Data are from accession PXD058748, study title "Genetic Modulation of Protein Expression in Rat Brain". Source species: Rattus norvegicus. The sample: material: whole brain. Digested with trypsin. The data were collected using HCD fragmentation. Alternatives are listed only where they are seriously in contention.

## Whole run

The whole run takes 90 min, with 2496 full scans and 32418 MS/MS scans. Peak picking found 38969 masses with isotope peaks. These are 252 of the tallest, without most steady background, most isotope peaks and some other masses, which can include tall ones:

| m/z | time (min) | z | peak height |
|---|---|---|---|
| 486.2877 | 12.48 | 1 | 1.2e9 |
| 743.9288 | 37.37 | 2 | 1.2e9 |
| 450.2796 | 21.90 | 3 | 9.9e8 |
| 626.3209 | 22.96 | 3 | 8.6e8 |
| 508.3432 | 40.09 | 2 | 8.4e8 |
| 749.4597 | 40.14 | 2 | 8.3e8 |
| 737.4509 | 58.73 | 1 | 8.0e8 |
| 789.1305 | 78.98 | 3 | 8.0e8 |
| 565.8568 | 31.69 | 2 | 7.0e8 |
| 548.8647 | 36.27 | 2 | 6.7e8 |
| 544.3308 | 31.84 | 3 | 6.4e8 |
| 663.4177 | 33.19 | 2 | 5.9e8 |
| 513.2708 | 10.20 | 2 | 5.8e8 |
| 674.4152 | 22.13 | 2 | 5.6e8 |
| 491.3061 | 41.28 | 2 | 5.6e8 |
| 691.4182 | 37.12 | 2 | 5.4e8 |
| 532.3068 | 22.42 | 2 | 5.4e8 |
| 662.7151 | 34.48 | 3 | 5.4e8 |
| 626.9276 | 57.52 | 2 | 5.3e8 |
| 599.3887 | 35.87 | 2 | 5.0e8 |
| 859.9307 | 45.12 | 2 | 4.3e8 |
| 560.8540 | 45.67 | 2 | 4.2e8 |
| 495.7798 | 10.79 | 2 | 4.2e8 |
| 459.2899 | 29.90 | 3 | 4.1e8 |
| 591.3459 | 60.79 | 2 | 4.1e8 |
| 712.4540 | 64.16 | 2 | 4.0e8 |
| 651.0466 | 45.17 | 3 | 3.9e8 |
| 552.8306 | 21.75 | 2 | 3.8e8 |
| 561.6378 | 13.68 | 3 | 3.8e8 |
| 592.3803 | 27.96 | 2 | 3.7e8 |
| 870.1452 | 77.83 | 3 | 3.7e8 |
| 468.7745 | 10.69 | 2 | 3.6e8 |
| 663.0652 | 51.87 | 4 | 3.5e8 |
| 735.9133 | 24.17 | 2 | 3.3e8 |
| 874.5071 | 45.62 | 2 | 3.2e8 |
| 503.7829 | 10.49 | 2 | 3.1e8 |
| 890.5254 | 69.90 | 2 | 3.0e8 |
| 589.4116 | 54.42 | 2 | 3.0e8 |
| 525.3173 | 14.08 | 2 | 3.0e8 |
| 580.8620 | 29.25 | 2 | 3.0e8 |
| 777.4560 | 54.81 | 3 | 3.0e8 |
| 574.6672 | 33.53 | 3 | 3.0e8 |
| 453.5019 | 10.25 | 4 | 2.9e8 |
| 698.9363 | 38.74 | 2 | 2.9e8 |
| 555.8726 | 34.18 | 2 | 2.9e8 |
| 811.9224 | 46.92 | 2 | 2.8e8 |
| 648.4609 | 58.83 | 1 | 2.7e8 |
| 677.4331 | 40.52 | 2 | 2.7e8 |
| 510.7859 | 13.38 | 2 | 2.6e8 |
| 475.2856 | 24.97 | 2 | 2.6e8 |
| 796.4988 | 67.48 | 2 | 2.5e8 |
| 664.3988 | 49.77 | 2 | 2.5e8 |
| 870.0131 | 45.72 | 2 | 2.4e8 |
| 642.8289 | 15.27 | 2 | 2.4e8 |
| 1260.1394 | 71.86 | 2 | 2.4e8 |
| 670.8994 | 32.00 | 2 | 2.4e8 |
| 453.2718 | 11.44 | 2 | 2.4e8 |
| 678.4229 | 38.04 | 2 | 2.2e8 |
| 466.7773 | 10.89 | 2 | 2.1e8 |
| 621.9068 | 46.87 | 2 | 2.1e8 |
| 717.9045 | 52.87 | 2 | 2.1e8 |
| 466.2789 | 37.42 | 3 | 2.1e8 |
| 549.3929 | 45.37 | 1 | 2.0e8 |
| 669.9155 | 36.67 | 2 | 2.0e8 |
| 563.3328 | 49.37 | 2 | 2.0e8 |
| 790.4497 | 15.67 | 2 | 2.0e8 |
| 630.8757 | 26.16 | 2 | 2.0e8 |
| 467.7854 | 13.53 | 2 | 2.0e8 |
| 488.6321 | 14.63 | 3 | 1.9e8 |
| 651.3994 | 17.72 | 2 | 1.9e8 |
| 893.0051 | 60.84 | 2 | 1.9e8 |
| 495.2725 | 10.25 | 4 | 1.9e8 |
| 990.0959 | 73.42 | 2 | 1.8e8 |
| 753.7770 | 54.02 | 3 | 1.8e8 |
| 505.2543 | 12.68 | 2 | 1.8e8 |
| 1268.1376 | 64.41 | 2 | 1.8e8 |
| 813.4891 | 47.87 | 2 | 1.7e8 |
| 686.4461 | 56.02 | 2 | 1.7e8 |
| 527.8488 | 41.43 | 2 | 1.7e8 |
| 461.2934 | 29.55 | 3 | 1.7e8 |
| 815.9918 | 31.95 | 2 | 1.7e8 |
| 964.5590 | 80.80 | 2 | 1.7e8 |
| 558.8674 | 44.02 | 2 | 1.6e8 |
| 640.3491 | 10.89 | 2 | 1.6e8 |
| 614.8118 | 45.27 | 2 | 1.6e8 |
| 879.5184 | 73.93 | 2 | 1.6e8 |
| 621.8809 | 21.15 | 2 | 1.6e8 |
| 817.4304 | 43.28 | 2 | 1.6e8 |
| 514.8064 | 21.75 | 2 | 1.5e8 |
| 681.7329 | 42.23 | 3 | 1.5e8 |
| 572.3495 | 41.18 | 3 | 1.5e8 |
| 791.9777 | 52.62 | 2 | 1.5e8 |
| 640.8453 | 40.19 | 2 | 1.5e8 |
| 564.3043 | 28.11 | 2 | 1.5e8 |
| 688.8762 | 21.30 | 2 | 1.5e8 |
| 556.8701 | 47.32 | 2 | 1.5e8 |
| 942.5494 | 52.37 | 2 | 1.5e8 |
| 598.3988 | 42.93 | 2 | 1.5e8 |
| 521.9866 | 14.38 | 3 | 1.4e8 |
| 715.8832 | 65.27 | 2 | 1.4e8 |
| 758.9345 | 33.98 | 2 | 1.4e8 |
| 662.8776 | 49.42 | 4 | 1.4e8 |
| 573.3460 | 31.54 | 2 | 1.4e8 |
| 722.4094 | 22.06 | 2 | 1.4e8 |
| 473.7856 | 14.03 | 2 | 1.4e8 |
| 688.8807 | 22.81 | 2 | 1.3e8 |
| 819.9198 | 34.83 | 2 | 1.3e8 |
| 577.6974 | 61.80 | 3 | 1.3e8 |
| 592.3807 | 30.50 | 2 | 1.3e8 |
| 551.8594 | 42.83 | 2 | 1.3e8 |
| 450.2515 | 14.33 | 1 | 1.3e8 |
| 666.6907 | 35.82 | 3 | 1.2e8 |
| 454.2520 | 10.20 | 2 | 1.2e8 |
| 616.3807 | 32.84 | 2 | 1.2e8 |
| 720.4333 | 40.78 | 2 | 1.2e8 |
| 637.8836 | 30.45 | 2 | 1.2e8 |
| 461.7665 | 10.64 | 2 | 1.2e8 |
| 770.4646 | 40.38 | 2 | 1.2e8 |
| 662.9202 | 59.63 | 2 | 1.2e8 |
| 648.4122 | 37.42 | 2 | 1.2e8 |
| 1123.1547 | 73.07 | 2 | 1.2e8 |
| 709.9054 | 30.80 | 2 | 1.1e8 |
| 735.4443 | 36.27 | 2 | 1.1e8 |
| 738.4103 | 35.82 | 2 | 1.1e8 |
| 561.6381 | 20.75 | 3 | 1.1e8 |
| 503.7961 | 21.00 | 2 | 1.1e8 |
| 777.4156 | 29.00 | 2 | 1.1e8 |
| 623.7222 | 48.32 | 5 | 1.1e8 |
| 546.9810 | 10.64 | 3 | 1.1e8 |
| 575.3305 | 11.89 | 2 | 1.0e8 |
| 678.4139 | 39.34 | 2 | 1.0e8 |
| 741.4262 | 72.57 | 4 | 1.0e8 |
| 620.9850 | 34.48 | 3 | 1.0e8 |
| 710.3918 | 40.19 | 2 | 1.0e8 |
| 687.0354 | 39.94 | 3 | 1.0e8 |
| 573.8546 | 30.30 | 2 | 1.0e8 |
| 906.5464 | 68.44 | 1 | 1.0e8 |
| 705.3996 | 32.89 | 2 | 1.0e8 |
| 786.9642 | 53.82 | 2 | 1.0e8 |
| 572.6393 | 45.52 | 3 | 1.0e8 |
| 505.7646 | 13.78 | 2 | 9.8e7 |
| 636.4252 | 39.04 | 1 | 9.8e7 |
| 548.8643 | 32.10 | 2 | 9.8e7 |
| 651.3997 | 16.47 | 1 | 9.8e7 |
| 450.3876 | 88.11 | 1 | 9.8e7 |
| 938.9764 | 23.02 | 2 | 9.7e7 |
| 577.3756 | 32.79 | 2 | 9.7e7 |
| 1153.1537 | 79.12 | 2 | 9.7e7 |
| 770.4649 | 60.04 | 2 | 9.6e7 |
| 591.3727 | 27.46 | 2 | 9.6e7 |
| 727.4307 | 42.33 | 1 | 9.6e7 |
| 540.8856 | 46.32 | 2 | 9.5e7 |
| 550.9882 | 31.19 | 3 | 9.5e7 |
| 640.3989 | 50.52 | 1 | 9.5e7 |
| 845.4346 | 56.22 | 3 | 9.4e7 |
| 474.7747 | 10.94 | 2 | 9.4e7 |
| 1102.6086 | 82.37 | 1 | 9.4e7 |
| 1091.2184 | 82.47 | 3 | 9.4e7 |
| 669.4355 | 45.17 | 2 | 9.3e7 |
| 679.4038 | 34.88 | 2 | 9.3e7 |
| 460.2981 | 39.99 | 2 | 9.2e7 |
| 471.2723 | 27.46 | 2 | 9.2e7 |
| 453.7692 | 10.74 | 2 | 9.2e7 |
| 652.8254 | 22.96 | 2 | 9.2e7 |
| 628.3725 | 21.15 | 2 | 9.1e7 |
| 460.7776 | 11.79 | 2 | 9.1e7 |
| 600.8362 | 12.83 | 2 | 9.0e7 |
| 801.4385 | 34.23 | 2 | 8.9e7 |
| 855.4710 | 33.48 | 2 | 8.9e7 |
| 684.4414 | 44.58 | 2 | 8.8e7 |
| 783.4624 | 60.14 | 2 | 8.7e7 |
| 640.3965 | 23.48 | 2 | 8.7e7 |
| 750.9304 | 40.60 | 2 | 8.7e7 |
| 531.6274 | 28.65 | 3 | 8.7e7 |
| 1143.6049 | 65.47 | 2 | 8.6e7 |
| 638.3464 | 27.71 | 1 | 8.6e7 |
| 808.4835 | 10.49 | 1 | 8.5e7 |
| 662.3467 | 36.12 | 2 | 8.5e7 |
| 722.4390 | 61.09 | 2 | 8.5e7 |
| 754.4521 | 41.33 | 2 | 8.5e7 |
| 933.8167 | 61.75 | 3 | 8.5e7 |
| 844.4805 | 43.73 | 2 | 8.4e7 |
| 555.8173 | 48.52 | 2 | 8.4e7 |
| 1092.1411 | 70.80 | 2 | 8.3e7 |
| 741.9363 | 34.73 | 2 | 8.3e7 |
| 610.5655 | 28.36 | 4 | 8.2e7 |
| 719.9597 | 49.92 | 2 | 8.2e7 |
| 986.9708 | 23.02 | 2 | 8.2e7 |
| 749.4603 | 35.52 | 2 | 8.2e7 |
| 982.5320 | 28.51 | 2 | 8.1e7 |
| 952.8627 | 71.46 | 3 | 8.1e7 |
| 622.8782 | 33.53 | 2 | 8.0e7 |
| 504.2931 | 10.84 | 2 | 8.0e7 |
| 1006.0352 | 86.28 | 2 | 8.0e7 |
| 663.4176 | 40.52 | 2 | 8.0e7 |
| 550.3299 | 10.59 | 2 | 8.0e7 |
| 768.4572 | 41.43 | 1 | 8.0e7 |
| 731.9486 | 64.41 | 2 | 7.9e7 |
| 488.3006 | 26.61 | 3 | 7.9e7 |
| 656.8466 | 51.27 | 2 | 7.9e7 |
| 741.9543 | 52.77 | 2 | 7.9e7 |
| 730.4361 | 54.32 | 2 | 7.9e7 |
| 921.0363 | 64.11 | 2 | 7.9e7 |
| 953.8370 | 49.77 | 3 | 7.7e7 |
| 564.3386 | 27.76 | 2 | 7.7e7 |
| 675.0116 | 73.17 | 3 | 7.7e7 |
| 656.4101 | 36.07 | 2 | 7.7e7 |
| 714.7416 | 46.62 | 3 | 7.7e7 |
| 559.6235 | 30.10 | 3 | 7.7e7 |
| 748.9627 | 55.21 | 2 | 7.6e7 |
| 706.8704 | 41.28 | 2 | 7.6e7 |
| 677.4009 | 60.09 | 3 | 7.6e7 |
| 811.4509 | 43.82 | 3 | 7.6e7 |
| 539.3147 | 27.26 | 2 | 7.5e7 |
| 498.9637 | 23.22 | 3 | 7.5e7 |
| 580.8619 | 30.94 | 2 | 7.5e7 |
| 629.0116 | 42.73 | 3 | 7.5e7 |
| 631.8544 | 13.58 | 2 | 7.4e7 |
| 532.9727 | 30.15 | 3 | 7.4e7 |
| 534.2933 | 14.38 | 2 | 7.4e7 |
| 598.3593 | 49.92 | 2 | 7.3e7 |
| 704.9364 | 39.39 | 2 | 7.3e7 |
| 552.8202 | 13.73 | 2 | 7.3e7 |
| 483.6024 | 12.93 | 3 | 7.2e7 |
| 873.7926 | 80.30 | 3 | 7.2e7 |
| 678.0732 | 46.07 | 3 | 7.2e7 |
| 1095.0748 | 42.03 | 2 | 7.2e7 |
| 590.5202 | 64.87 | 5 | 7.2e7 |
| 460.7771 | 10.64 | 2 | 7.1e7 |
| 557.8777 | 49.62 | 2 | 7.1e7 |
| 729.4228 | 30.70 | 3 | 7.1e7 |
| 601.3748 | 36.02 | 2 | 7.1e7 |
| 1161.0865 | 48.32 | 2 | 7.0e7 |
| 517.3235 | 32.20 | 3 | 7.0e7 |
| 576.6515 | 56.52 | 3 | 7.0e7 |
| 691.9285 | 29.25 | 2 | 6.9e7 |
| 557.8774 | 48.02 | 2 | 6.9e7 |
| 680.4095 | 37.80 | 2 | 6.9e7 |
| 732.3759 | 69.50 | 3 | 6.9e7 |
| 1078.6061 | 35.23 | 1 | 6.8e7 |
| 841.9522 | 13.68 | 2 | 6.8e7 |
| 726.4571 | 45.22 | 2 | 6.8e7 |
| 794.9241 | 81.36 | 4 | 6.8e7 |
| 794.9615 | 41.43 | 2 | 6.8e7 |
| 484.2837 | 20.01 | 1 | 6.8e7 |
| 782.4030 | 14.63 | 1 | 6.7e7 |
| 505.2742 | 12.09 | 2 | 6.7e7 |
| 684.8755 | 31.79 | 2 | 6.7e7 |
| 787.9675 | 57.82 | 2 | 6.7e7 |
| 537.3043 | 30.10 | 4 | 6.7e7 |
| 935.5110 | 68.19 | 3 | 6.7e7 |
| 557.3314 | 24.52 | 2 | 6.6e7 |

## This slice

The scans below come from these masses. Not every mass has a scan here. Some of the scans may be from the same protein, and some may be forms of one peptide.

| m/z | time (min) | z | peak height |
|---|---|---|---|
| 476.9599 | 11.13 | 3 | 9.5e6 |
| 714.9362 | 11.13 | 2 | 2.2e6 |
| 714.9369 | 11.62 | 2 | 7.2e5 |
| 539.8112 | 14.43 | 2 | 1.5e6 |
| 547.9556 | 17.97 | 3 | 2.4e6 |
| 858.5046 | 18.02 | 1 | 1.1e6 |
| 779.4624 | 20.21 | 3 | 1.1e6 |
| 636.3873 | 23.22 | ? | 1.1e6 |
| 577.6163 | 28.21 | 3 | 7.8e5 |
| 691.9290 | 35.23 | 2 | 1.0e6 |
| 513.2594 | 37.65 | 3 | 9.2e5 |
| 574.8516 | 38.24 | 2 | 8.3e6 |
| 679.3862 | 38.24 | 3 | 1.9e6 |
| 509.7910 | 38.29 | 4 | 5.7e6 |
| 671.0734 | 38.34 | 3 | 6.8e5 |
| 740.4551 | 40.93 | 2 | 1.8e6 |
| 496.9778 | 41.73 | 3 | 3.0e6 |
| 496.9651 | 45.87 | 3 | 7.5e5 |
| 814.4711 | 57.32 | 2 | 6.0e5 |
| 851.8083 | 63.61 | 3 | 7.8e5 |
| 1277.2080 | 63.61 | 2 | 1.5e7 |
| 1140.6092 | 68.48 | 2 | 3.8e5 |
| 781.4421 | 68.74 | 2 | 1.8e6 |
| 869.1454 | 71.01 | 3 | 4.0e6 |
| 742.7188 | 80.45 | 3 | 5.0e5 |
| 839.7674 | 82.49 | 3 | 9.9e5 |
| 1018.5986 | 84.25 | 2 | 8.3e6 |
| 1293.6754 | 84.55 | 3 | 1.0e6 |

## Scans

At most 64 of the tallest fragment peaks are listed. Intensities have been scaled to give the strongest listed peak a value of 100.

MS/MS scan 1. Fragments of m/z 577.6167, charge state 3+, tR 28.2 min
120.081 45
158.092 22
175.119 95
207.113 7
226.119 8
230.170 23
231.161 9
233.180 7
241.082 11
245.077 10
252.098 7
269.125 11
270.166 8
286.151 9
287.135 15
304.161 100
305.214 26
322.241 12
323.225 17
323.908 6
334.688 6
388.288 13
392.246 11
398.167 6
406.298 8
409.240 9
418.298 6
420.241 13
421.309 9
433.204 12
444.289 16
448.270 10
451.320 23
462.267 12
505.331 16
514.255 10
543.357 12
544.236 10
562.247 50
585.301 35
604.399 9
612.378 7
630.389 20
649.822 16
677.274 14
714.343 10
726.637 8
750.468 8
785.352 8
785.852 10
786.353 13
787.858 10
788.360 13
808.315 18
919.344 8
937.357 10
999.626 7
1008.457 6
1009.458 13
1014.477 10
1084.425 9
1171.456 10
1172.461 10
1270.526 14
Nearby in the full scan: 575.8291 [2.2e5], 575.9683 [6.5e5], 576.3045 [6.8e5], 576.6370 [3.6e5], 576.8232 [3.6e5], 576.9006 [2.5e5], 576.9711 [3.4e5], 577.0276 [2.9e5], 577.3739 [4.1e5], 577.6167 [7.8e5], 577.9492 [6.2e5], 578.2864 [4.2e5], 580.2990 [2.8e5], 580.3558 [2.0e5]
Candidates:
1. [TMTpro]-RVSFEMDEEER (confidence 99%)
Protein: MICOS complex subunit Mic25 (Chchd6, D4A7N1)
Assigned peaks: 304.161 -> y2 | 175.119 -> y1 | 562.247 -> y4 | 120.081 -> imm F | 585.301 -> b7^2 | 305.214 -> whole tag | 158.092 -> y1-NH3 | 630.389 -> b3-NH3 | 808.315 -> y6 | 649.822 -> b8^2 | 287.135 -> y2-NH3 | 677.274 -> y5 | 1270.526 -> y10 | 462.267 -> b5^2 | 433.204 -> y3 | 543.357 -> b2-NH3 | 714.343 -> b9^2 | 937.357 -> y7 | 544.236 -> y4-H2O | 245.077 -> int(DE) | 1172.461 -> y9 iso1 | 1171.456 -> y9 | 286.151 -> y2-H2O | 231.161 -> b1^2 | 1084.425 -> y8 | 919.344 -> y7-H2O

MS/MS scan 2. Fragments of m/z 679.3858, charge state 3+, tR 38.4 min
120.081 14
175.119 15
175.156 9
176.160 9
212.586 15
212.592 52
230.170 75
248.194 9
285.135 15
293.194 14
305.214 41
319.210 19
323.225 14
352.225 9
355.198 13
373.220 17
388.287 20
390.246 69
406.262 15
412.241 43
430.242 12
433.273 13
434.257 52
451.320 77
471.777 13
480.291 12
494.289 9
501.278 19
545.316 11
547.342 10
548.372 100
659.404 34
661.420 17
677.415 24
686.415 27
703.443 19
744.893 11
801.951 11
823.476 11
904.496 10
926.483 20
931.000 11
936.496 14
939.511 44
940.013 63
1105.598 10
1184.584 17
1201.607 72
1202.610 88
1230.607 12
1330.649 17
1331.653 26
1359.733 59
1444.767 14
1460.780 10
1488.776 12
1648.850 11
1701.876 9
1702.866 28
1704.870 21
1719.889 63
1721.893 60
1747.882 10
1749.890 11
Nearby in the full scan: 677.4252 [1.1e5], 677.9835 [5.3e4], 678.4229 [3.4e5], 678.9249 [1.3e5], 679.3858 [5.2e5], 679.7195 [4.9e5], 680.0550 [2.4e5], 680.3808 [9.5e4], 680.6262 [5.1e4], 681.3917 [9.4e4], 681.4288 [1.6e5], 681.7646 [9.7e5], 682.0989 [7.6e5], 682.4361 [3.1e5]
Candidates:
1. [TMTpro]-ELRHFISGDEPK[TMTpro] (confidence 99%)
Protein: 2',3'-cyclic-nucleotide 3'-phosphodiesterase (Cnp, P13233)
Assigned peaks: 548.372 -> y2 | 451.320 -> y1 | 1359.733 -> b9 | 434.257 -> b1 | 412.241 -> b4-NH3^2 | 305.214 -> whole tag | 659.404 -> y3-H2O | 686.415 -> b3-NH3 | 677.415 -> y3 | 703.443 -> b3 | 406.262 -> a1 | 936.496 -> y6 | 120.081 -> imm F | 1488.776 -> b10 | 744.893 -> b10^2 | 823.476 -> b4-NH3 | 801.951 -> y11^2 | 1460.780 -> a10 | 547.342 -> b2 | 352.225 -> b3^2 | 494.289 -> b5^2

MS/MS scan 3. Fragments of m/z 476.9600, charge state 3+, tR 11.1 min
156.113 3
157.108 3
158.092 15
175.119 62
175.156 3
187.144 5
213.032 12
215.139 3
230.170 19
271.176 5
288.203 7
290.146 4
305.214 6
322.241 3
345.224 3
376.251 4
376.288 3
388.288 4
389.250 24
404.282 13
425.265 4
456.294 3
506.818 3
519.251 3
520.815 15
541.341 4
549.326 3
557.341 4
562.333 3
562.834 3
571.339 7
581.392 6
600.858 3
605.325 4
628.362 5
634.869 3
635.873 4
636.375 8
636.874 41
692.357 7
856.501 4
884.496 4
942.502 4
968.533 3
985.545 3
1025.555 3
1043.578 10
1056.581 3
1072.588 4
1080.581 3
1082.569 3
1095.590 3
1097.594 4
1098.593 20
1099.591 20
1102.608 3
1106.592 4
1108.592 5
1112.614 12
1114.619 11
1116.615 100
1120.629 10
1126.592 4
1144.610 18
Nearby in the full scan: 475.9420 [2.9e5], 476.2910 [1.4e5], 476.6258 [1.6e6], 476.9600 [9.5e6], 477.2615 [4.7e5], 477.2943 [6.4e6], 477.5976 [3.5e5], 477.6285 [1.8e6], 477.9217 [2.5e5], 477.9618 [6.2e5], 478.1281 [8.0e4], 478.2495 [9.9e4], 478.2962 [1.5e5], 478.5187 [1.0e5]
Candidates:
1. [TMTpro]-K[TMTpro]SSETLR (confidence 99%)
Protein: 2',3'-cyclic-nucleotide 3'-phosphodiesterase (Cnp, P13233)
Assigned peaks: 175.119 -> y1 | 389.250 -> y3 | 520.815 -> b4^2 | 158.092 -> y1-NH3 | 571.339 -> b5^2 | 288.203 -> y2 | 692.357 -> y6 | 305.214 -> whole tag | 271.176 -> y2-NH3 | 605.325 -> y5 | 157.108 -> y1-H2O | 456.294 -> b3^2 | 562.834 -> b5-H2O^2 iso1 | 562.333 -> b5-H2O^2

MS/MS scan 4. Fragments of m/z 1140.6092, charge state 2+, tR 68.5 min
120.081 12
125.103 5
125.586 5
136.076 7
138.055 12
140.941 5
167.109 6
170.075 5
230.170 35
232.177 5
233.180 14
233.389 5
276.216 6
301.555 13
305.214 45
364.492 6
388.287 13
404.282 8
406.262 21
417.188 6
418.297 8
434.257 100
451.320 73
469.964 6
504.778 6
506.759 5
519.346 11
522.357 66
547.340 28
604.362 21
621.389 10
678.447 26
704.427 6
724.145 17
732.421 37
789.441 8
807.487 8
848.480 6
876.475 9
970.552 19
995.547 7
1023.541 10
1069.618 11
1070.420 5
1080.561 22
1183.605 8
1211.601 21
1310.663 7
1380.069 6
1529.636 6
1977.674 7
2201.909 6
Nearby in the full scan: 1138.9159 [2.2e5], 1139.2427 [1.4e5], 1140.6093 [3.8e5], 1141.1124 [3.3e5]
Candidates:
1. [TMTpro]-ELGQGSFGMVYEGVAK[TMTpro] (confidence 99%)
Protein: Insulin-like growth factor 1 receptor (Igf1r, P24062)
Assigned peaks: 434.257 -> b1 | 451.320 -> y1 | 522.357 -> y2 | 305.214 -> whole tag | 732.421 -> b4 | 547.340 -> b2 | 678.447 -> y4 | 1080.561 -> b8 | 406.262 -> a1 | 604.362 -> b3 | 1211.601 -> b9 | 970.552 -> y6 | 120.081 -> imm F | 519.346 -> a2 | 1069.618 -> y7 | 1023.541 -> b7 | 876.475 -> b6 | 789.441 -> b5 | 807.487 -> y5 | 1183.605 -> a9 | 995.547 -> a7 | 136.076 -> imm Y | 1310.663 -> b10 | 848.480 -> a6 | 704.427 -> a4

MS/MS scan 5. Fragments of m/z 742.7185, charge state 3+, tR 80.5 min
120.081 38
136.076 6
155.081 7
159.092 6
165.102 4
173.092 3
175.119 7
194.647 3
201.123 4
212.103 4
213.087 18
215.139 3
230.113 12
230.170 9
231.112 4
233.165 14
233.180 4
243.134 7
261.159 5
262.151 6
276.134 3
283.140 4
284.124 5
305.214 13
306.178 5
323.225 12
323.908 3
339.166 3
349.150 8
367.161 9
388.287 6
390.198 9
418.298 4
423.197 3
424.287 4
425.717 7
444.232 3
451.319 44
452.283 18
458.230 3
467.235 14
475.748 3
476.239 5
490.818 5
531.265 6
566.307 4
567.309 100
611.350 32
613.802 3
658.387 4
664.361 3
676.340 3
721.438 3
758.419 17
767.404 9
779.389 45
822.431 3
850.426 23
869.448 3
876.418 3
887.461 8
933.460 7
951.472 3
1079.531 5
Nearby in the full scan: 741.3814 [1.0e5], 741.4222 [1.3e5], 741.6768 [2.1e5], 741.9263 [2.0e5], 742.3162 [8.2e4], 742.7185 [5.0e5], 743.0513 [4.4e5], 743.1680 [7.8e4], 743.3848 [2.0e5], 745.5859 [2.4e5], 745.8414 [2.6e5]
Candidates:
1. [TMTpro]-FDPDATQFIEFC[Carbamidomethyl]K[TMTpro] (confidence 99%)
Protein: Sodium channel protein type 2 subunit alpha (Scn2a, P04775) (or a close relative)
Assigned peaks: 567.309 -> b2 | 779.389 -> b4 | 451.319 -> y1 | 120.081 -> imm F | 611.350 -> y2 | 850.426 -> b5 | 213.087 -> int(DP) | 452.283 -> b1 | 758.419 -> y3 | 233.165 -> int(FI-CO) | 305.214 -> whole tag | 230.113 -> int(TQ) | 887.461 -> y4 | 933.460 -> b6-H2O | 155.081 -> int(AT-H2O) | 243.134 -> int(IE) | 284.124 -> int(PDA) | 306.178 -> y2^2 | 261.159 -> int(FI) | 1079.531 -> b7 | 424.287 -> a1 | 212.103 -> int(TQ-H2O) | 276.134 -> int(QF) | 869.448 -> y4-H2O | 215.139 -> int(IE-CO) | 173.092 -> int(AT) | 664.361 -> b3 | 951.472 -> b6 | 822.431 -> a5 | 444.232 -> y4^2

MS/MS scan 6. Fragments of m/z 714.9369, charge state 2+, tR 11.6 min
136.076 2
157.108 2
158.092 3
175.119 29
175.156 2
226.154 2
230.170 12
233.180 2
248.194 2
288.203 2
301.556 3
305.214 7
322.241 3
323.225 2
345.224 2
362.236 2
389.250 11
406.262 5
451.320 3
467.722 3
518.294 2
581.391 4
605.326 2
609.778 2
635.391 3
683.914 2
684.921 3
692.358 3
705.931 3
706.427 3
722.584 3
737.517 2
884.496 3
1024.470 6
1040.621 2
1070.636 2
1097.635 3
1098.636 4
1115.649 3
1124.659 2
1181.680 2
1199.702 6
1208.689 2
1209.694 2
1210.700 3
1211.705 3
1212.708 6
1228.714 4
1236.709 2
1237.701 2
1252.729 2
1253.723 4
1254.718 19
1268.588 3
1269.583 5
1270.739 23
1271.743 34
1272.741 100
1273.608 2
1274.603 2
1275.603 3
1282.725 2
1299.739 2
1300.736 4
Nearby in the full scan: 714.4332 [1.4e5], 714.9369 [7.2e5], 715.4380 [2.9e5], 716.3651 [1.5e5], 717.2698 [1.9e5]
The same neutral mass as scan 3, at another charge and at about the same time. Shared peaks include scan 3's y1, y2, y3, y5 and y6.
Candidates:
1. [TMTpro]-K[TMTpro]SSETLR (confidence 99%)
Protein: 2',3'-cyclic-nucleotide 3'-phosphodiesterase (Cnp, P13233)
Assigned peaks: 175.119 -> y1 | 389.250 -> y3 | 305.214 -> whole tag | 706.427 -> prec-NH3^2 | 692.358 -> y6 | 158.092 -> y1-NH3 | 705.931 -> prec-H2O^2 | 288.203 -> y2 | 605.326 -> y5 | 737.517 -> b1 | 1040.621 -> b4 | 157.108 -> y1-H2O | 518.294 -> y4

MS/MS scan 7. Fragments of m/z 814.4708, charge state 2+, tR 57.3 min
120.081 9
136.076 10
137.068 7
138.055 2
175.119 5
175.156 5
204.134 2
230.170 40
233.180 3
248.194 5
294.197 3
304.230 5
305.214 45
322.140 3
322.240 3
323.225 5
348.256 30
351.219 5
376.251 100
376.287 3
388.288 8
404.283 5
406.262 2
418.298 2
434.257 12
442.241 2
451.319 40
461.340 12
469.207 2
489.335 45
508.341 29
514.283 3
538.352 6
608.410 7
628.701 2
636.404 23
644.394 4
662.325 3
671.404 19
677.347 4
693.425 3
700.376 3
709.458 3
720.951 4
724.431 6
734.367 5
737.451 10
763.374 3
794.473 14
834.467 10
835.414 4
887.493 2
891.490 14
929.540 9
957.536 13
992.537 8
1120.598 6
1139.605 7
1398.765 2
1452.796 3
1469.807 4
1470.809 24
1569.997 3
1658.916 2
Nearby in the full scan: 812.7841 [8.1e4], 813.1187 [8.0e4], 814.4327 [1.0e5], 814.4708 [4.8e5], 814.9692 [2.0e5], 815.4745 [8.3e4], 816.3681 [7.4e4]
Candidates:
1. [TMTpro]-AIFTGYYGK[TMTpro] (confidence 99%)
Protein: 2',3'-cyclic-nucleotide 3'-phosphodiesterase (Cnp, P13233)
Assigned peaks: 376.251 -> b1 | 489.335 -> b2 | 305.214 -> whole tag | 451.319 -> y1 | 348.256 -> a1 | 508.341 -> y2 | 636.404 -> b3 | 671.404 -> y3 | 891.490 -> y5 | 794.473 -> b5 | 957.536 -> b6 | 461.340 -> a2 | 136.076 -> imm Y | 834.467 -> y4 | 737.451 -> b4 | 929.540 -> a6 | 120.081 -> imm F | 992.537 -> y6 | 1139.605 -> y7 | 608.410 -> a3 | 1120.598 -> b7 | 322.140 -> int(TGY) | 709.458 -> a4 | 469.207 -> int(FTGY)

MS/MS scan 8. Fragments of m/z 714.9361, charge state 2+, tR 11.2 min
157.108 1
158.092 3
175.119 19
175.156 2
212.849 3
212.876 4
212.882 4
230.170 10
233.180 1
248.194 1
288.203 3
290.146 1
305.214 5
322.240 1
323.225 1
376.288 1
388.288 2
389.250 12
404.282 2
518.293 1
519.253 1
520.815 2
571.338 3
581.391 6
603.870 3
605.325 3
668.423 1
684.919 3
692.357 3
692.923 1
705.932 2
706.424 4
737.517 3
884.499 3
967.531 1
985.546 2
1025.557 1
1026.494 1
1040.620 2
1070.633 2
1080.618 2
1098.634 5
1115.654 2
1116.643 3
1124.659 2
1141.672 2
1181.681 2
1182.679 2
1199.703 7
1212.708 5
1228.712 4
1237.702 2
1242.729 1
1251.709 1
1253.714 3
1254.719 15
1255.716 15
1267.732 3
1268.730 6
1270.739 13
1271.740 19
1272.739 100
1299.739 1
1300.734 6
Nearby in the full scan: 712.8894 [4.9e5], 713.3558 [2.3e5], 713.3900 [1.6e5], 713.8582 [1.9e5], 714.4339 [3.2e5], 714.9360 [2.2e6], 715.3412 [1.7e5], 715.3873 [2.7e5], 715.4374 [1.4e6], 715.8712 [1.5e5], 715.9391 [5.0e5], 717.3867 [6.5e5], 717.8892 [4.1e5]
Same neutral mass as scan 3, at another charge and at about the same time. The peaks in common include that scan's b4^2, b5^2, y1, y2, y3, y5 and y6.
Candidates:
1. [TMTpro]-K[TMTpro]SSETLR (confidence 99%)
Protein: 2',3'-cyclic-nucleotide 3'-phosphodiesterase (Cnp, P13233)
Assigned peaks: 175.119 -> y1 | 389.250 -> y3 | 305.214 -> whole tag | 706.424 -> prec-NH3^2 | 692.357 -> y6 | 737.517 -> b1 | 571.338 -> b5^2 | 288.203 -> y2 | 605.325 -> y5 | 158.092 -> y1-NH3 | 1040.620 -> b4 | 705.932 -> prec-H2O^2 | 1141.672 -> b5 | 520.815 -> b4^2 | 157.108 -> y1-H2O | 518.293 -> y4

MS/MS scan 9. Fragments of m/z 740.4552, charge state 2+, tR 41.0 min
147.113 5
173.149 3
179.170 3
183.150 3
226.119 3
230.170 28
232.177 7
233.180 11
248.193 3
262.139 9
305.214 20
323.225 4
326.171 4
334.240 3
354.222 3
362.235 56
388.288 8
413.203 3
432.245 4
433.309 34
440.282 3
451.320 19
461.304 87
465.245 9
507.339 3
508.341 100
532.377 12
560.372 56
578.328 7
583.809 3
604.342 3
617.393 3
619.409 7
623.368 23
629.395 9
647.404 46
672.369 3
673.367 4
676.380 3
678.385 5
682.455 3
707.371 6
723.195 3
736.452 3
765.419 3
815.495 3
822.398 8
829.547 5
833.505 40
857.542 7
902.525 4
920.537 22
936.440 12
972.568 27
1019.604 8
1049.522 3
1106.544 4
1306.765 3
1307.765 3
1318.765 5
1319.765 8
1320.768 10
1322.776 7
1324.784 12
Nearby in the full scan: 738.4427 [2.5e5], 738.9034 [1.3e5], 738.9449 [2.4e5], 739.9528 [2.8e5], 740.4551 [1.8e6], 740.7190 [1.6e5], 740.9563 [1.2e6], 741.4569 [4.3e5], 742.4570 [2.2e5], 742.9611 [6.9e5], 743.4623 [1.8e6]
Candidates:
1. [TMTpro]-GVVSPIDGK[TMTpro] (confidence 99%)
Protein: Zinc finger FYVE domain-containing protein (Zfyve9, A6JYW0)
Assigned peaks: 508.341 -> y2 | 461.304 -> b2 | 362.235 -> b1 | 560.372 -> b3 | 647.404 -> b4 | 833.505 -> y5 | 433.309 -> a2 | 972.568 -> b7 | 623.368 -> y3 | 920.537 -> y6 | 305.214 -> whole tag | 451.320 -> y1 | 532.377 -> a3 | 629.395 -> b4-H2O | 1019.604 -> y7 | 857.542 -> b6 | 619.409 -> a4 | 829.547 -> a6 | 326.171 -> int(PID) | 902.525 -> y6-H2O | 334.240 -> a1 | 815.495 -> y5-H2O | 736.452 -> y4 | 413.203 -> int(SPID)

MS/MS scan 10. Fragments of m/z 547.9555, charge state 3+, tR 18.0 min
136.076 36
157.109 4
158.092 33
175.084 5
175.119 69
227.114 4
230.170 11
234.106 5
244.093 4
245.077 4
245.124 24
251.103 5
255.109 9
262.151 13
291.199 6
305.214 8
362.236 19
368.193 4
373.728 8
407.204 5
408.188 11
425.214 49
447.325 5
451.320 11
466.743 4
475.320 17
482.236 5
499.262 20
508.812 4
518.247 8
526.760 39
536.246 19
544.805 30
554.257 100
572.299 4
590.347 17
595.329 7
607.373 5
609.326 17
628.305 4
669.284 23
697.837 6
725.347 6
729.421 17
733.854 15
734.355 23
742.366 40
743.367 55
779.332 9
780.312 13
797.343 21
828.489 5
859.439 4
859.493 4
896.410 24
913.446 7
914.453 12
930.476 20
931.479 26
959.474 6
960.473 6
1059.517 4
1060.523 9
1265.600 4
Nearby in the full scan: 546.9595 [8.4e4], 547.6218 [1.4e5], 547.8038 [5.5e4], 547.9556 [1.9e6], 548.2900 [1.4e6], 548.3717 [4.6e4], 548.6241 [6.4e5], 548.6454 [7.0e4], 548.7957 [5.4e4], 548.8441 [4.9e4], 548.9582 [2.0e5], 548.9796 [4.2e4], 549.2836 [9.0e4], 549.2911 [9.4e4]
Candidates:
1. [TMTpro]-GLDRVQDEYSR (confidence 99%)
Protein: Synaptic vesicle glycoprotein 2A (Sv2a, Q02563)
Assigned peaks: 554.257 -> y4 | 175.119 -> y1 | 425.214 -> y3 | 526.760 -> y8^2 | 136.076 -> imm Y | 158.092 -> y1-NH3 | 544.805 -> b7^2 | 245.124 -> y2-NH3 | 896.410 -> y7 | 669.284 -> y5 | 797.343 -> y6 | 499.262 -> int(DRVQ) | 362.236 -> b1 | 536.246 -> y4-H2O | 475.320 -> b2 | 729.421 -> b4-NH3 | 609.326 -> b8^2 | 590.347 -> b3 | 262.151 -> y2 | 780.312 -> y6-NH3 | 408.188 -> y3-NH3 | 779.332 -> y6-H2O | 373.728 -> b4^2 | 518.247 -> y8-NH3^2 | 305.214 -> whole tag | 447.325 -> a2 | 407.204 -> y3-H2O | 251.103 -> int(YS) | 828.489 -> b5-NH3 | 245.077 -> int(DE) | 244.093 -> int(QD) | 157.109 -> y1-H2O

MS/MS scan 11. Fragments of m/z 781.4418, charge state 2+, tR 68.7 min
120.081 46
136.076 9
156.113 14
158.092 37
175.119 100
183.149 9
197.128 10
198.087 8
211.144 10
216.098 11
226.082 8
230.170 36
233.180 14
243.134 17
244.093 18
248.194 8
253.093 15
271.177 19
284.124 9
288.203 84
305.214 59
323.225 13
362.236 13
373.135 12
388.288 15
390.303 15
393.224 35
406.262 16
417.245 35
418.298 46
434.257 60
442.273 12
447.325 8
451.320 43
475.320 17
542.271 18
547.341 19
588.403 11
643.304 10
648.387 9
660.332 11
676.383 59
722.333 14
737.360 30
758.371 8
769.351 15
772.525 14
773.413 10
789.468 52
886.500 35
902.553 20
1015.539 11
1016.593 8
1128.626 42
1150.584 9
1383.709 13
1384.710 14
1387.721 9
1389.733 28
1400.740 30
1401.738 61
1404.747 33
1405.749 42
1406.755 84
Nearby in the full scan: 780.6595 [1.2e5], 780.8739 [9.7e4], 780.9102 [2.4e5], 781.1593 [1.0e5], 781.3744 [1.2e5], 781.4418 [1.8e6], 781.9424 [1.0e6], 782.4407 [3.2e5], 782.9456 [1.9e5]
Candidates:
1. [TMTpro]-ELELLNEELR (confidence 99%)
Protein: E3 ubiquitin-protein ligase PDZRN3 (Pdzrn3, P68907)
Assigned peaks: 175.119 -> y1 | 288.203 -> y2 | 434.257 -> b1 | 305.214 -> whole tag | 676.383 -> b3 | 789.468 -> b4 | 1128.626 -> y9 | 158.092 -> y1-NH3 | 417.245 -> y3 | 886.500 -> y7 | 902.553 -> b5 | 547.341 -> b2 | 271.177 -> y2-NH3 | 406.262 -> a1 | 373.135 -> int(NEE) | 660.332 -> y5 | 1015.539 -> y8 | 643.304 -> y5-NH3 | 773.413 -> y6 | 648.387 -> a3 | 1016.593 -> b6

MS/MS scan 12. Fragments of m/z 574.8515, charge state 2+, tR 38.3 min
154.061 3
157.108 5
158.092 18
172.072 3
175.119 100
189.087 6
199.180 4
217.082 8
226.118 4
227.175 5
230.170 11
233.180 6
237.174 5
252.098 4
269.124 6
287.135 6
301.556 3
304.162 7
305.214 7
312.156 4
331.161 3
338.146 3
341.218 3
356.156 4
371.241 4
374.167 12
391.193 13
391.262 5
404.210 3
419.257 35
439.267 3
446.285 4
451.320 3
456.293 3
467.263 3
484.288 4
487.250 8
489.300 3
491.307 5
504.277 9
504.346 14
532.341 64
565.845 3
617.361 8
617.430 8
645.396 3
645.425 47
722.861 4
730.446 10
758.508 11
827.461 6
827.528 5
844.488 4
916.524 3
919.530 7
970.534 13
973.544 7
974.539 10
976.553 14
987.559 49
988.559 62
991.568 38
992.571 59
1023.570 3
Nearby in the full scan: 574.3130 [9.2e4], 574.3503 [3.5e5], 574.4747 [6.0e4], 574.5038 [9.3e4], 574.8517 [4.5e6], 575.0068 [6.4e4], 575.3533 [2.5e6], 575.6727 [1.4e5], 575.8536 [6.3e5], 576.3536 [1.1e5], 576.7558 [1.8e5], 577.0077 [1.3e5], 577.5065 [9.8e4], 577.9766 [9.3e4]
Candidates:
1. [TMTpro]-NLLLSER (confidence 99%)
Protein: Neural cell adhesion molecule L1-like protein (Chl1, M0RC17)
Assigned peaks: 175.119 -> y1 | 532.341 -> b2 | 645.425 -> b3 | 419.257 -> b1 | 158.092 -> y1-NH3 | 504.346 -> a2 | 391.193 -> y3 | 374.167 -> y3-NH3 | 758.508 -> b4 | 730.446 -> y6 | 504.277 -> y4 | 487.250 -> y4-NH3 | 617.361 -> y5 | 217.082 -> int(SE) | 617.430 -> a3 | 305.214 -> whole tag | 304.162 -> y2 | 287.135 -> y2-NH3 | 189.087 -> int(SE-CO) | 157.108 -> y1-H2O | 827.528 -> b5-H2O | 227.175 -> int(LL) | 391.262 -> a1 | 199.180 -> int(LL-CO) | 565.845 -> prec-H2O^2

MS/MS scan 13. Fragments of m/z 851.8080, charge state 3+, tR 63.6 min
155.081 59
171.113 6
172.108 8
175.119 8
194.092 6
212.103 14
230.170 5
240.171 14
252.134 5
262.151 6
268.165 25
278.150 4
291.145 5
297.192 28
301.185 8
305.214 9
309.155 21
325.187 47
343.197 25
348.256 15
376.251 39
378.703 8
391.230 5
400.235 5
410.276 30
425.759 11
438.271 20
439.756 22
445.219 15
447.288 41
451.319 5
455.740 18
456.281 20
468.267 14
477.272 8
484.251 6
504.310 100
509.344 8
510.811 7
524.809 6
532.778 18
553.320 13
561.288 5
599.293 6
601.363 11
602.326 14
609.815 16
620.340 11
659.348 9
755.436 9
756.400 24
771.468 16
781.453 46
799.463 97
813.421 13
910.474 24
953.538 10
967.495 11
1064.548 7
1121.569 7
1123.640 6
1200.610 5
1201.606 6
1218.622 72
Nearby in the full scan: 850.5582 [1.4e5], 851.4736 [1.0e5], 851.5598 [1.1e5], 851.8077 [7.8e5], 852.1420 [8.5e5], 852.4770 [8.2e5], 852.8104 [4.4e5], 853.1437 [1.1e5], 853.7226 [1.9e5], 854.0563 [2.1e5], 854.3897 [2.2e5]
Candidates:
1. [TMTpro]-AAGPPTPGLGLVPGPGPGPGPGSVSR (confidence 99%)
Protein: Protein bassoon (Bsn, O88778)
Assigned peaks: 504.310 -> b3 | 799.463 -> b6 | 1218.622 -> y14 | 155.081 -> int(GP) | 325.187 -> int(PGLG) | 781.453 -> b6-H2O | 447.288 -> b2 | 376.251 -> b1 | 268.165 -> int(PGL) | 756.400 -> y8 | 910.474 -> y10 | 309.155 -> int(PGPG) | 438.271 -> int(PGLGL) | 532.778 -> y12^2 | 455.740 -> y10^2 | 771.468 -> a6 | 609.815 -> y14^2 | 348.256 -> a1 | 602.326 -> y6 | 212.103 -> int(GPG) | 813.421 -> y9 | 601.363 -> b4 | 967.495 -> y11 | 953.538 -> b8 | 659.348 -> y7 | 305.214 -> whole tag | 172.108 -> y3-H2O^2 | 378.703 -> y8^2 | 175.119 -> y1 | 1121.569 -> y13 | 1064.548 -> y12 | 1123.640 -> b10 | 171.113 -> int(GL) | 262.151 -> y2 | 1201.606 -> y14-NH3 | 484.251 -> y11^2 | 252.134 -> int(GPP) | 561.288 -> y13^2 | 1200.610 -> y14-H2O

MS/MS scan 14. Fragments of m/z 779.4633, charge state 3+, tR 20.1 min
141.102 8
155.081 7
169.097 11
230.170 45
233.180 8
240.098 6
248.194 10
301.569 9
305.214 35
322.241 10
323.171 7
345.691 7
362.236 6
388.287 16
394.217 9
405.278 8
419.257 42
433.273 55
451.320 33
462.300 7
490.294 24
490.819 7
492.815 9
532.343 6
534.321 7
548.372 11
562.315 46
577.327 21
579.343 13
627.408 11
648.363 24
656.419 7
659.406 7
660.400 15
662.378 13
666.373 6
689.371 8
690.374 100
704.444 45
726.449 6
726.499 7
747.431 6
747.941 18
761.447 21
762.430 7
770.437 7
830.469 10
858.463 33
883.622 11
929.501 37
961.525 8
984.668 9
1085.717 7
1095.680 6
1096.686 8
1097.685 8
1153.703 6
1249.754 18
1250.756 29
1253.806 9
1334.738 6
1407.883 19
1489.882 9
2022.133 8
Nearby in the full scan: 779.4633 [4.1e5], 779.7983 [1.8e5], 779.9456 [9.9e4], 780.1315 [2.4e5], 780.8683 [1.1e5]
Candidates:
1. [TMTpro]-QEQPAAPGPATTK[TMTpro]K[TMTpro] (confidence 99%)
Protein: Cell cycle exit and neuronal differentiation protein 1 (Cend1, Q5FVI4)
Assigned peaks: 690.374 -> b3 | 433.273 -> b1 | 562.315 -> b2 | 704.444 -> y8^2 | 929.501 -> b6 | 305.214 -> whole tag | 858.463 -> b5 | 451.320 -> y1 | 1407.883 -> y8 | 662.378 -> a3 | 883.622 -> y2 | 627.408 -> y6^2 | 169.097 -> int(PA) | 830.469 -> a5 | 1253.806 -> y6 | 984.668 -> y3 | 405.278 -> a1 | 141.102 -> int(PA-CO) | 323.171 -> int(APGP) | 155.081 -> int(PG) | 534.321 -> a2 | 1085.717 -> y4

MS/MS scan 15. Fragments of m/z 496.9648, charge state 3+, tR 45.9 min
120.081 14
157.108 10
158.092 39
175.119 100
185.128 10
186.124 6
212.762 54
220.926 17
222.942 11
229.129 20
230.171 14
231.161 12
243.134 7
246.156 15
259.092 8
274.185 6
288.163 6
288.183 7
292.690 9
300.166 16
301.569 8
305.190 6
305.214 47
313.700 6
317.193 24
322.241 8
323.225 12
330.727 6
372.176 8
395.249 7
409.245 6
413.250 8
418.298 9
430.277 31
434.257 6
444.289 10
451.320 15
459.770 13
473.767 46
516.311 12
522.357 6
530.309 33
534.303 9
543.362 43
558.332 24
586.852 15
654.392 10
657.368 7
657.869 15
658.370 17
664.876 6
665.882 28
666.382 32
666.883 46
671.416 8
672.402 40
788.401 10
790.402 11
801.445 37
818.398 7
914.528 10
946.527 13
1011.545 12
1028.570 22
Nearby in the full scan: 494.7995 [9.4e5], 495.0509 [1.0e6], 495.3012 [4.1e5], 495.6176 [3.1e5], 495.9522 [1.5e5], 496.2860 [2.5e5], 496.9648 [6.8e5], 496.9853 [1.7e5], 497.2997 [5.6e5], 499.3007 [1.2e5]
Candidates:
1. [TMTpro]-RNIEEILAAR (confidence 99%)
Protein: DNL-type zinc finger (Dnlz, D3ZWJ1)
Assigned peaks: 175.119 -> y1 | 305.214 -> whole tag | 473.767 -> b5^2 | 543.362 -> y5 | 672.402 -> y6 | 158.092 -> y1-NH3 | 801.445 -> y7 | 530.309 -> b6^2 | 430.277 -> y4 | 317.193 -> y3 | 558.332 -> b2-NH3 | 1028.570 -> y9 | 229.129 -> y2-NH3 | 300.166 -> y3-NH3 | 246.156 -> y2 | 586.852 -> b7^2 | 946.527 -> b5 | 231.161 -> b1^2 | 1011.545 -> y9-NH3 | 157.108 -> y1-H2O | 914.528 -> y8 | 654.392 -> y6-H2O | 185.128 -> int(LA) | 671.416 -> b3-NH3 | 413.250 -> y4-NH3 | 372.176 -> int(IEE) | 259.092 -> int(EE) | 288.183 -> b2^2 | 243.134 -> int(IE) | 409.245 -> b4^2

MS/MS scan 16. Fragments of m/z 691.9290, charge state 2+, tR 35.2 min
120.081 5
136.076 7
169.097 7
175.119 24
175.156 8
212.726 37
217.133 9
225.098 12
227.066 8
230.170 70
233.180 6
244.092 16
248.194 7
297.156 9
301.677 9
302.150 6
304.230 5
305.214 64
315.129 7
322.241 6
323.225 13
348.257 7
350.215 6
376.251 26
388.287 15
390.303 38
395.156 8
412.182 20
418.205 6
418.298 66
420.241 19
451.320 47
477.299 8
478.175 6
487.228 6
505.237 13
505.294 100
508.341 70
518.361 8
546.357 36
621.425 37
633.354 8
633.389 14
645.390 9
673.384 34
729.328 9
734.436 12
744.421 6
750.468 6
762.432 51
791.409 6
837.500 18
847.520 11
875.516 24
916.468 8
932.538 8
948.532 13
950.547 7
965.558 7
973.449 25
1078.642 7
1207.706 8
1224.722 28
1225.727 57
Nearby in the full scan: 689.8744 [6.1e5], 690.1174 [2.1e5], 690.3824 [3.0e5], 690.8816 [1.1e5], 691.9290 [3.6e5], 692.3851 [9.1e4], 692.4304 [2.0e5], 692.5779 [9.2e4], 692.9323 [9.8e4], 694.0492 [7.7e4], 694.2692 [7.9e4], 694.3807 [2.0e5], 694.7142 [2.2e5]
Candidates:
1. [TMTpro]-LQSEIGK[TMTpro] (confidence 99%)
Protein: Calcium/calmodulin-dependent protein kinase kinase 1 (Camkk1, P97756)
Assigned peaks: 508.341 -> y2 | 418.298 -> b1 | 305.214 -> whole tag | 762.432 -> b4 | 451.320 -> y1 | 390.303 -> a1 | 621.425 -> y3 | 546.357 -> b2 | 875.516 -> b5 | 837.500 -> y5 | 633.389 -> b3 | 948.532 -> y6-NH3 | 734.436 -> a4 | 847.520 -> a5 | 518.361 -> a2 | 932.538 -> b6 | 965.558 -> y6 | 750.468 -> y4 | 744.421 -> b4-H2O

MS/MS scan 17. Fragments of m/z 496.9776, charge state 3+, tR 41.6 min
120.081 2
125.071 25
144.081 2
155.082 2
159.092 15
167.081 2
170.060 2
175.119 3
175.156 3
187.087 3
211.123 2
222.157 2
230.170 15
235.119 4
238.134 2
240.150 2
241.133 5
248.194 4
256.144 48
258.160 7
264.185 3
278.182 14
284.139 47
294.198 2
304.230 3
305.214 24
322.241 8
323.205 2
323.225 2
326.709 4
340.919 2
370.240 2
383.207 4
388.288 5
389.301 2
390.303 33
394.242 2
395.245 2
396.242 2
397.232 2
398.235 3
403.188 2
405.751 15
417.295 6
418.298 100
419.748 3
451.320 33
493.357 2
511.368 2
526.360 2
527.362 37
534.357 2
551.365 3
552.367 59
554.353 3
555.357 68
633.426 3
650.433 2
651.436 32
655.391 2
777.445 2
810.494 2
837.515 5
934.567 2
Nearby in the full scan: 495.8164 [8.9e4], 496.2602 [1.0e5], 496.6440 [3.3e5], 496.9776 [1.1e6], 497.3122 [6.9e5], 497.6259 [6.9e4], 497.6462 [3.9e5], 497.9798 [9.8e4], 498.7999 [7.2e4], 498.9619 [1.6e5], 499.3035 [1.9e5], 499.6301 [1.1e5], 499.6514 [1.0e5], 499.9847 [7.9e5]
Candidates:
1. [TMTpro]-LHPWVTK[TMTpro] (confidence 98%)
Protein: Calcium/calmodulin-dependent protein kinase kinase 1 (Camkk1, P97756)
Assigned peaks: 418.298 -> b1 | 555.357 -> b2 | 552.367 -> y2 | 256.144 -> int(PW-CO) | 284.139 -> int(PW) | 527.362 -> a2 | 451.320 -> y1 | 390.303 -> a1 | 651.436 -> y3 | 305.214 -> whole tag | 159.092 -> imm W | 278.182 -> b2^2 | 837.515 -> y4 | 383.207 -> int(PWV) | 235.119 -> int(HP) | 326.709 -> b3^2 | 419.748 -> b4^2 | 633.426 -> y3-H2O | 534.357 -> y2-H2O | 934.567 -> y5

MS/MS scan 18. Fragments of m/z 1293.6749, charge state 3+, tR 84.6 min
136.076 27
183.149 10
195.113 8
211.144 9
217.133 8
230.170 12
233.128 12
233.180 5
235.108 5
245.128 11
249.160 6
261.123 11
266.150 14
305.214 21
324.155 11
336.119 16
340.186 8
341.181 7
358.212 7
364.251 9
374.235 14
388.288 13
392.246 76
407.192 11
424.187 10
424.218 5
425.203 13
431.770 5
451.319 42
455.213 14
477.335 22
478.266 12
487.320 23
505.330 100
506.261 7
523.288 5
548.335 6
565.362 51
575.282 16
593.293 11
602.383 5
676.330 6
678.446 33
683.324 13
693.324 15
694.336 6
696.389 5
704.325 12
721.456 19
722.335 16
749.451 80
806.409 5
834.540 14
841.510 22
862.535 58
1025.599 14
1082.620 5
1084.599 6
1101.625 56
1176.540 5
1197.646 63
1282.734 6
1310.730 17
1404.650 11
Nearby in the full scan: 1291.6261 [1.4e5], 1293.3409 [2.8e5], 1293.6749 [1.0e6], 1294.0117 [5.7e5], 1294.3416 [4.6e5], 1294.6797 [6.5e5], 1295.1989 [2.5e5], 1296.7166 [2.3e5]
Candidates:
1. [TMTpro]-SLPFIYGDIPPEM[Oxidation]VSEPLEDLDPYYINK[TMTpro] (confidence 99%)
Protein: Sodium channel protein type 2 subunit alpha (Scn2a, P04775)
Assigned peaks: 505.330 -> b2 | 749.451 -> b4 | 392.246 -> b1 | 1197.646 -> b8 | 862.535 -> b5 | 1101.625 -> y6 | 565.362 -> y2 | 451.319 -> y1 | 678.446 -> y3 | 136.076 -> imm Y | 487.320 -> b2-H2O | 841.510 -> y4 | 477.335 -> a2 | 305.214 -> whole tag | 721.456 -> a4 | 1310.730 -> b9 | 336.119 -> int(YGD) | 693.324 -> int(PFIYGD) | 1025.599 -> b6 | 455.213 -> int(PLED) | 834.540 -> a5 | 683.324 -> int(PLEDLD) | 233.128 -> int(PY-CO) | 245.128 -> int(PF) | 261.123 -> int(PY) | 324.155 -> int(PPE) | 183.149 -> int(LP-CO) | 424.187 -> int(PYY) | 211.144 -> int(LP) | 364.251 -> a1 | 195.113 -> int(PP) | 217.133 -> int(PF-CO) | 340.186 -> int(EPL) | 358.212 -> int(LPF) | 1282.734 -> a9 | 548.335 -> y2-NH3 | 1084.599 -> y6-NH3 | 1082.620 -> b7 | 602.383 -> b3

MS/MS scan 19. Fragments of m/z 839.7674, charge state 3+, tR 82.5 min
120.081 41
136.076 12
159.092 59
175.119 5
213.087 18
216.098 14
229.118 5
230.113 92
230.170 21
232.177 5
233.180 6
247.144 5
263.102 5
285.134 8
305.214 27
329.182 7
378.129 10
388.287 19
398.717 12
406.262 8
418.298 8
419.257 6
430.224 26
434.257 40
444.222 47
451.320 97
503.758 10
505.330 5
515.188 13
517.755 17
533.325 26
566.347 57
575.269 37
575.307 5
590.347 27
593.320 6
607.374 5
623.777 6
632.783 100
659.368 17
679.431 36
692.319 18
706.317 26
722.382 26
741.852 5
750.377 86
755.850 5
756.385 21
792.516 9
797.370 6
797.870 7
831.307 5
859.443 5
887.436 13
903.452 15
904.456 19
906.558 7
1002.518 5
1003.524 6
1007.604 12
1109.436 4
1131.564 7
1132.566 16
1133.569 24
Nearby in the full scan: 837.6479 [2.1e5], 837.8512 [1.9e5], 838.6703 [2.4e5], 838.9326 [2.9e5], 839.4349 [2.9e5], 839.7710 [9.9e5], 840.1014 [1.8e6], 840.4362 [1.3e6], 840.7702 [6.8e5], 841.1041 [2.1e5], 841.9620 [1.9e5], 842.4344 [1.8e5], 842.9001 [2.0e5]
Candidates:
1. [TMTpro]-EVGC[Carbamidomethyl]HFDDFVTNLIDK[TMTpro] (confidence 99%)
Protein: Sterol O-acyltransferase 1 (Soat1, O70536)
Assigned peaks: 632.783 -> b8^2 | 451.320 -> y1 | 750.377 -> b4 | 566.347 -> y2 | 444.222 -> b5^2 | 120.081 -> imm F | 434.257 -> b1 | 575.269 -> b7^2 | 679.431 -> y3 | 305.214 -> whole tag | 590.347 -> b3 | 722.382 -> a4 | 533.325 -> b2 | 706.317 -> b9^2 | 517.755 -> b6^2 | 216.098 -> int(TN) | 887.436 -> b5 | 515.188 -> int(HFDD) | 1007.604 -> y6 | 378.129 -> int(FDD) | 792.516 -> y4 | 406.262 -> a1 | 285.134 -> int(HF) | 329.182 -> int(TNL) | 906.558 -> y5 | 797.870 -> b11-H2O^2 iso1 | 623.777 -> b8-H2O^2 | 797.370 -> b11-H2O^2 | 263.102 -> int(FD) | 755.850 -> b10^2 | 505.330 -> a2 | 859.443 -> a5 | 229.118 -> int(ID) | 247.144 -> int(FV)

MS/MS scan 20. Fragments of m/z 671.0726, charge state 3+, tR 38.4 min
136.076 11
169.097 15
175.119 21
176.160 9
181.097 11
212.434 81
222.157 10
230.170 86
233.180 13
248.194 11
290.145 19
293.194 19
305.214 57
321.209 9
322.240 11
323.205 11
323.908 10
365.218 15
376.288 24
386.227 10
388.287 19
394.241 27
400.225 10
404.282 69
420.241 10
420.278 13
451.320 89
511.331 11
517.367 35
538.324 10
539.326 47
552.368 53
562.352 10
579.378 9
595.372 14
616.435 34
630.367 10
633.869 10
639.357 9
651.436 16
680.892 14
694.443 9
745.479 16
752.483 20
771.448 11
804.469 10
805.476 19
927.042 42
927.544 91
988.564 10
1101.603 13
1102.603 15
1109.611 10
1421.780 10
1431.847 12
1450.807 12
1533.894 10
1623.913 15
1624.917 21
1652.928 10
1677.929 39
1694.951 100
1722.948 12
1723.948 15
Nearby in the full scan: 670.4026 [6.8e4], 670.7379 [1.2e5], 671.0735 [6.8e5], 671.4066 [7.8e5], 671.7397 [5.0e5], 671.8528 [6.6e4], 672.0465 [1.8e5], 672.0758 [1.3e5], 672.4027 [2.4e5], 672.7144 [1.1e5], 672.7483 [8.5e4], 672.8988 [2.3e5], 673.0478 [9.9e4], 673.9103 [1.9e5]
Candidates:
1. [TMTpro]-VLVERSAAETVTK[TMTpro] (confidence 99%)
Protein: 10 kDa heat shock protein, mitochondrial (Hspe1, P26772)
Assigned peaks: 451.320 -> y1 | 404.282 -> b1 | 305.214 -> whole tag | 552.368 -> y2 | 517.367 -> b2 | 616.435 -> b3 | 376.288 -> a1 | 752.483 -> y4 | 651.436 -> y3 | 745.479 -> b4 | 680.892 -> b10^2 | 804.469 -> y12^2 | 630.367 -> b9^2 | 633.869 -> y9^2

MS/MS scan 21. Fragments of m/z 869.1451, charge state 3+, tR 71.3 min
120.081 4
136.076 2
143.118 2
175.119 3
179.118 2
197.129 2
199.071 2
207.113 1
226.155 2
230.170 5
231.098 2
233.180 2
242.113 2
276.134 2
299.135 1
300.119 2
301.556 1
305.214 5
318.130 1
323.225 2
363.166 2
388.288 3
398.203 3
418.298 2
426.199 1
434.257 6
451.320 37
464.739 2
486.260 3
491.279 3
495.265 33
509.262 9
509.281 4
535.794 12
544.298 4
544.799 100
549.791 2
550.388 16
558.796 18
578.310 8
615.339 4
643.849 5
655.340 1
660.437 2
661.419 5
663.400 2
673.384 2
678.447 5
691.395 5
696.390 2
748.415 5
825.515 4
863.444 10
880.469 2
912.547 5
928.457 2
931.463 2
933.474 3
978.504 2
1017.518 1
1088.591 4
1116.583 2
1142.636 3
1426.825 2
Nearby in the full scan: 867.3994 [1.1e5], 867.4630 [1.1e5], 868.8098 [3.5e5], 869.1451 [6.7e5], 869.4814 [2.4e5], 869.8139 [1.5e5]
Candidates:
1. [TMTpro]-EGSIGDM[Oxidation]AVLGITESFQVK[TMTpro] (confidence 90%)
Protein: T-complex protein 1 subunit beta (Cct2, Q5XIM9)
Assigned peaks: 451.320 -> y1 | 550.388 -> y2 | 863.444 -> b6 | 578.310 -> b3 | 434.257 -> b1 | 678.447 -> y3 | 912.547 -> y5 | 691.395 -> b4 | 748.415 -> b5 | 661.419 -> y3-NH3 | 305.214 -> whole tag | 825.515 -> y4 | 120.081 -> imm F | 1142.636 -> y7 | 491.279 -> b2 | 1116.583 -> b9-CH4SO | 660.437 -> y3-H2O | 663.400 -> a4 | 363.166 -> int(SFQ) | 673.384 -> b4-H2O | 300.119 -> int(TES-H2O) | 318.130 -> int(TES) | 1017.518 -> b8-CH4SO

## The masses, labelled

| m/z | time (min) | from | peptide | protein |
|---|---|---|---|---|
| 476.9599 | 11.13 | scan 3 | [TMTpro]-K[TMTpro]SSETLR | Cnp |
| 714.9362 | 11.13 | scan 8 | [TMTpro]-K[TMTpro]SSETLR | Cnp |
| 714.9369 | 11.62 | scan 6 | [TMTpro]-K[TMTpro]SSETLR | Cnp |
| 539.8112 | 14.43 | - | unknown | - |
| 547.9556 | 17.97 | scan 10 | [TMTpro]-GLDRVQDEYSR | Sv2a |
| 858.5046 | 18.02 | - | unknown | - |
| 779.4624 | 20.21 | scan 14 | [TMTpro]-QEQPAAPGPATTK[TMTpro]K[TMTpro] | Cend1 |
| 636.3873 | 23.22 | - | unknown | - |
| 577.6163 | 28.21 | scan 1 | [TMTpro]-RVSFEMDEEER | Chchd6 |
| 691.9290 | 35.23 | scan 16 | [TMTpro]-LQSEIGK[TMTpro] | Camkk1 |
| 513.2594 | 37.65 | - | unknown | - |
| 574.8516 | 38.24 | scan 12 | [TMTpro]-NLLLSER | Chl1 |
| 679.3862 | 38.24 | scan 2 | [TMTpro]-ELRHFISGDEPK[TMTpro] | Cnp |
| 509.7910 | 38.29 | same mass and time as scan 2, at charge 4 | [TMTpro]-ELRHFISGDEPK[TMTpro] | Cnp |
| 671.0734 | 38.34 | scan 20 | [TMTpro]-VLVERSAAETVTK[TMTpro] | Hspe1 |
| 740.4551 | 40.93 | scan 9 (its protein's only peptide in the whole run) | [TMTpro]-GVVSPIDGK[TMTpro] | Zfyve9 (rests on one peptide) |
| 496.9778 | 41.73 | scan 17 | [TMTpro]-LHPWVTK[TMTpro] | Camkk1 |
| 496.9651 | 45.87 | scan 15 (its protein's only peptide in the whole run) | [TMTpro]-RNIEEILAAR | Dnlz (rests on one peptide) |
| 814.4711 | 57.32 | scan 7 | [TMTpro]-AIFTGYYGK[TMTpro] | Cnp |
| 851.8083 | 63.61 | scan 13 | [TMTpro]-AAGPPTPGLGLVPGPGPGPGPGSVSR | Bsn |
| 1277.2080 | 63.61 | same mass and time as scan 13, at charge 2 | [TMTpro]-AAGPPTPGLGLVPGPGPGPGPGSVSR | Bsn |
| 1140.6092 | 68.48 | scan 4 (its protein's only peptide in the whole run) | [TMTpro]-ELGQGSFGMVYEGVAK[TMTpro] | Igf1r (rests on one peptide) |
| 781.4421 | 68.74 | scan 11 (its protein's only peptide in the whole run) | [TMTpro]-ELELLNEELR | Pdzrn3 (rests on one peptide) |
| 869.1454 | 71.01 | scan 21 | [TMTpro]-EGSIGDM[Oxidation]AVLGITESFQVK[TMTpro] | Cct2 |
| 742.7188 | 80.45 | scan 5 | [TMTpro]-FDPDATQFIEFC[Carbamidomethyl]K[TMTpro] | Scn2a (or a close relative) |
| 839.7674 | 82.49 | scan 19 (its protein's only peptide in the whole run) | [TMTpro]-EVGC[Carbamidomethyl]HFDDFVTNLIDK[TMTpro] | Soat1 (rests on one peptide) |
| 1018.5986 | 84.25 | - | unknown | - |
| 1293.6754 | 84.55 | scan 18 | [TMTpro]-SLPFIYGDIPPEM[Oxidation]VSEPLEDLDPYYINK[TMTpro] | Scn2a |

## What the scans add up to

- Scans 2, 3, 6, 7 and 8: 3 peptides of 2',3'-cyclic-nucleotide 3'-phosphodiesterase (Cnp, P13233). These scans cover residues 196-202, 221-232 and 391-399 of its 420 residues.
- Scans 5 and 18: 2 peptides of Sodium channel protein type 2 subunit alpha (Scn2a, P04775). These scans cover residues 61-88 and 1805-1817 of its 2005 residues. 1 of the peptides could also come from a close relative.
- Scans 16 and 17: 2 peptides of Calcium/calmodulin-dependent protein kinase kinase 1 (Camkk1, P97756). These scans cover residues 130-136 and 405-411 of its 505 residues.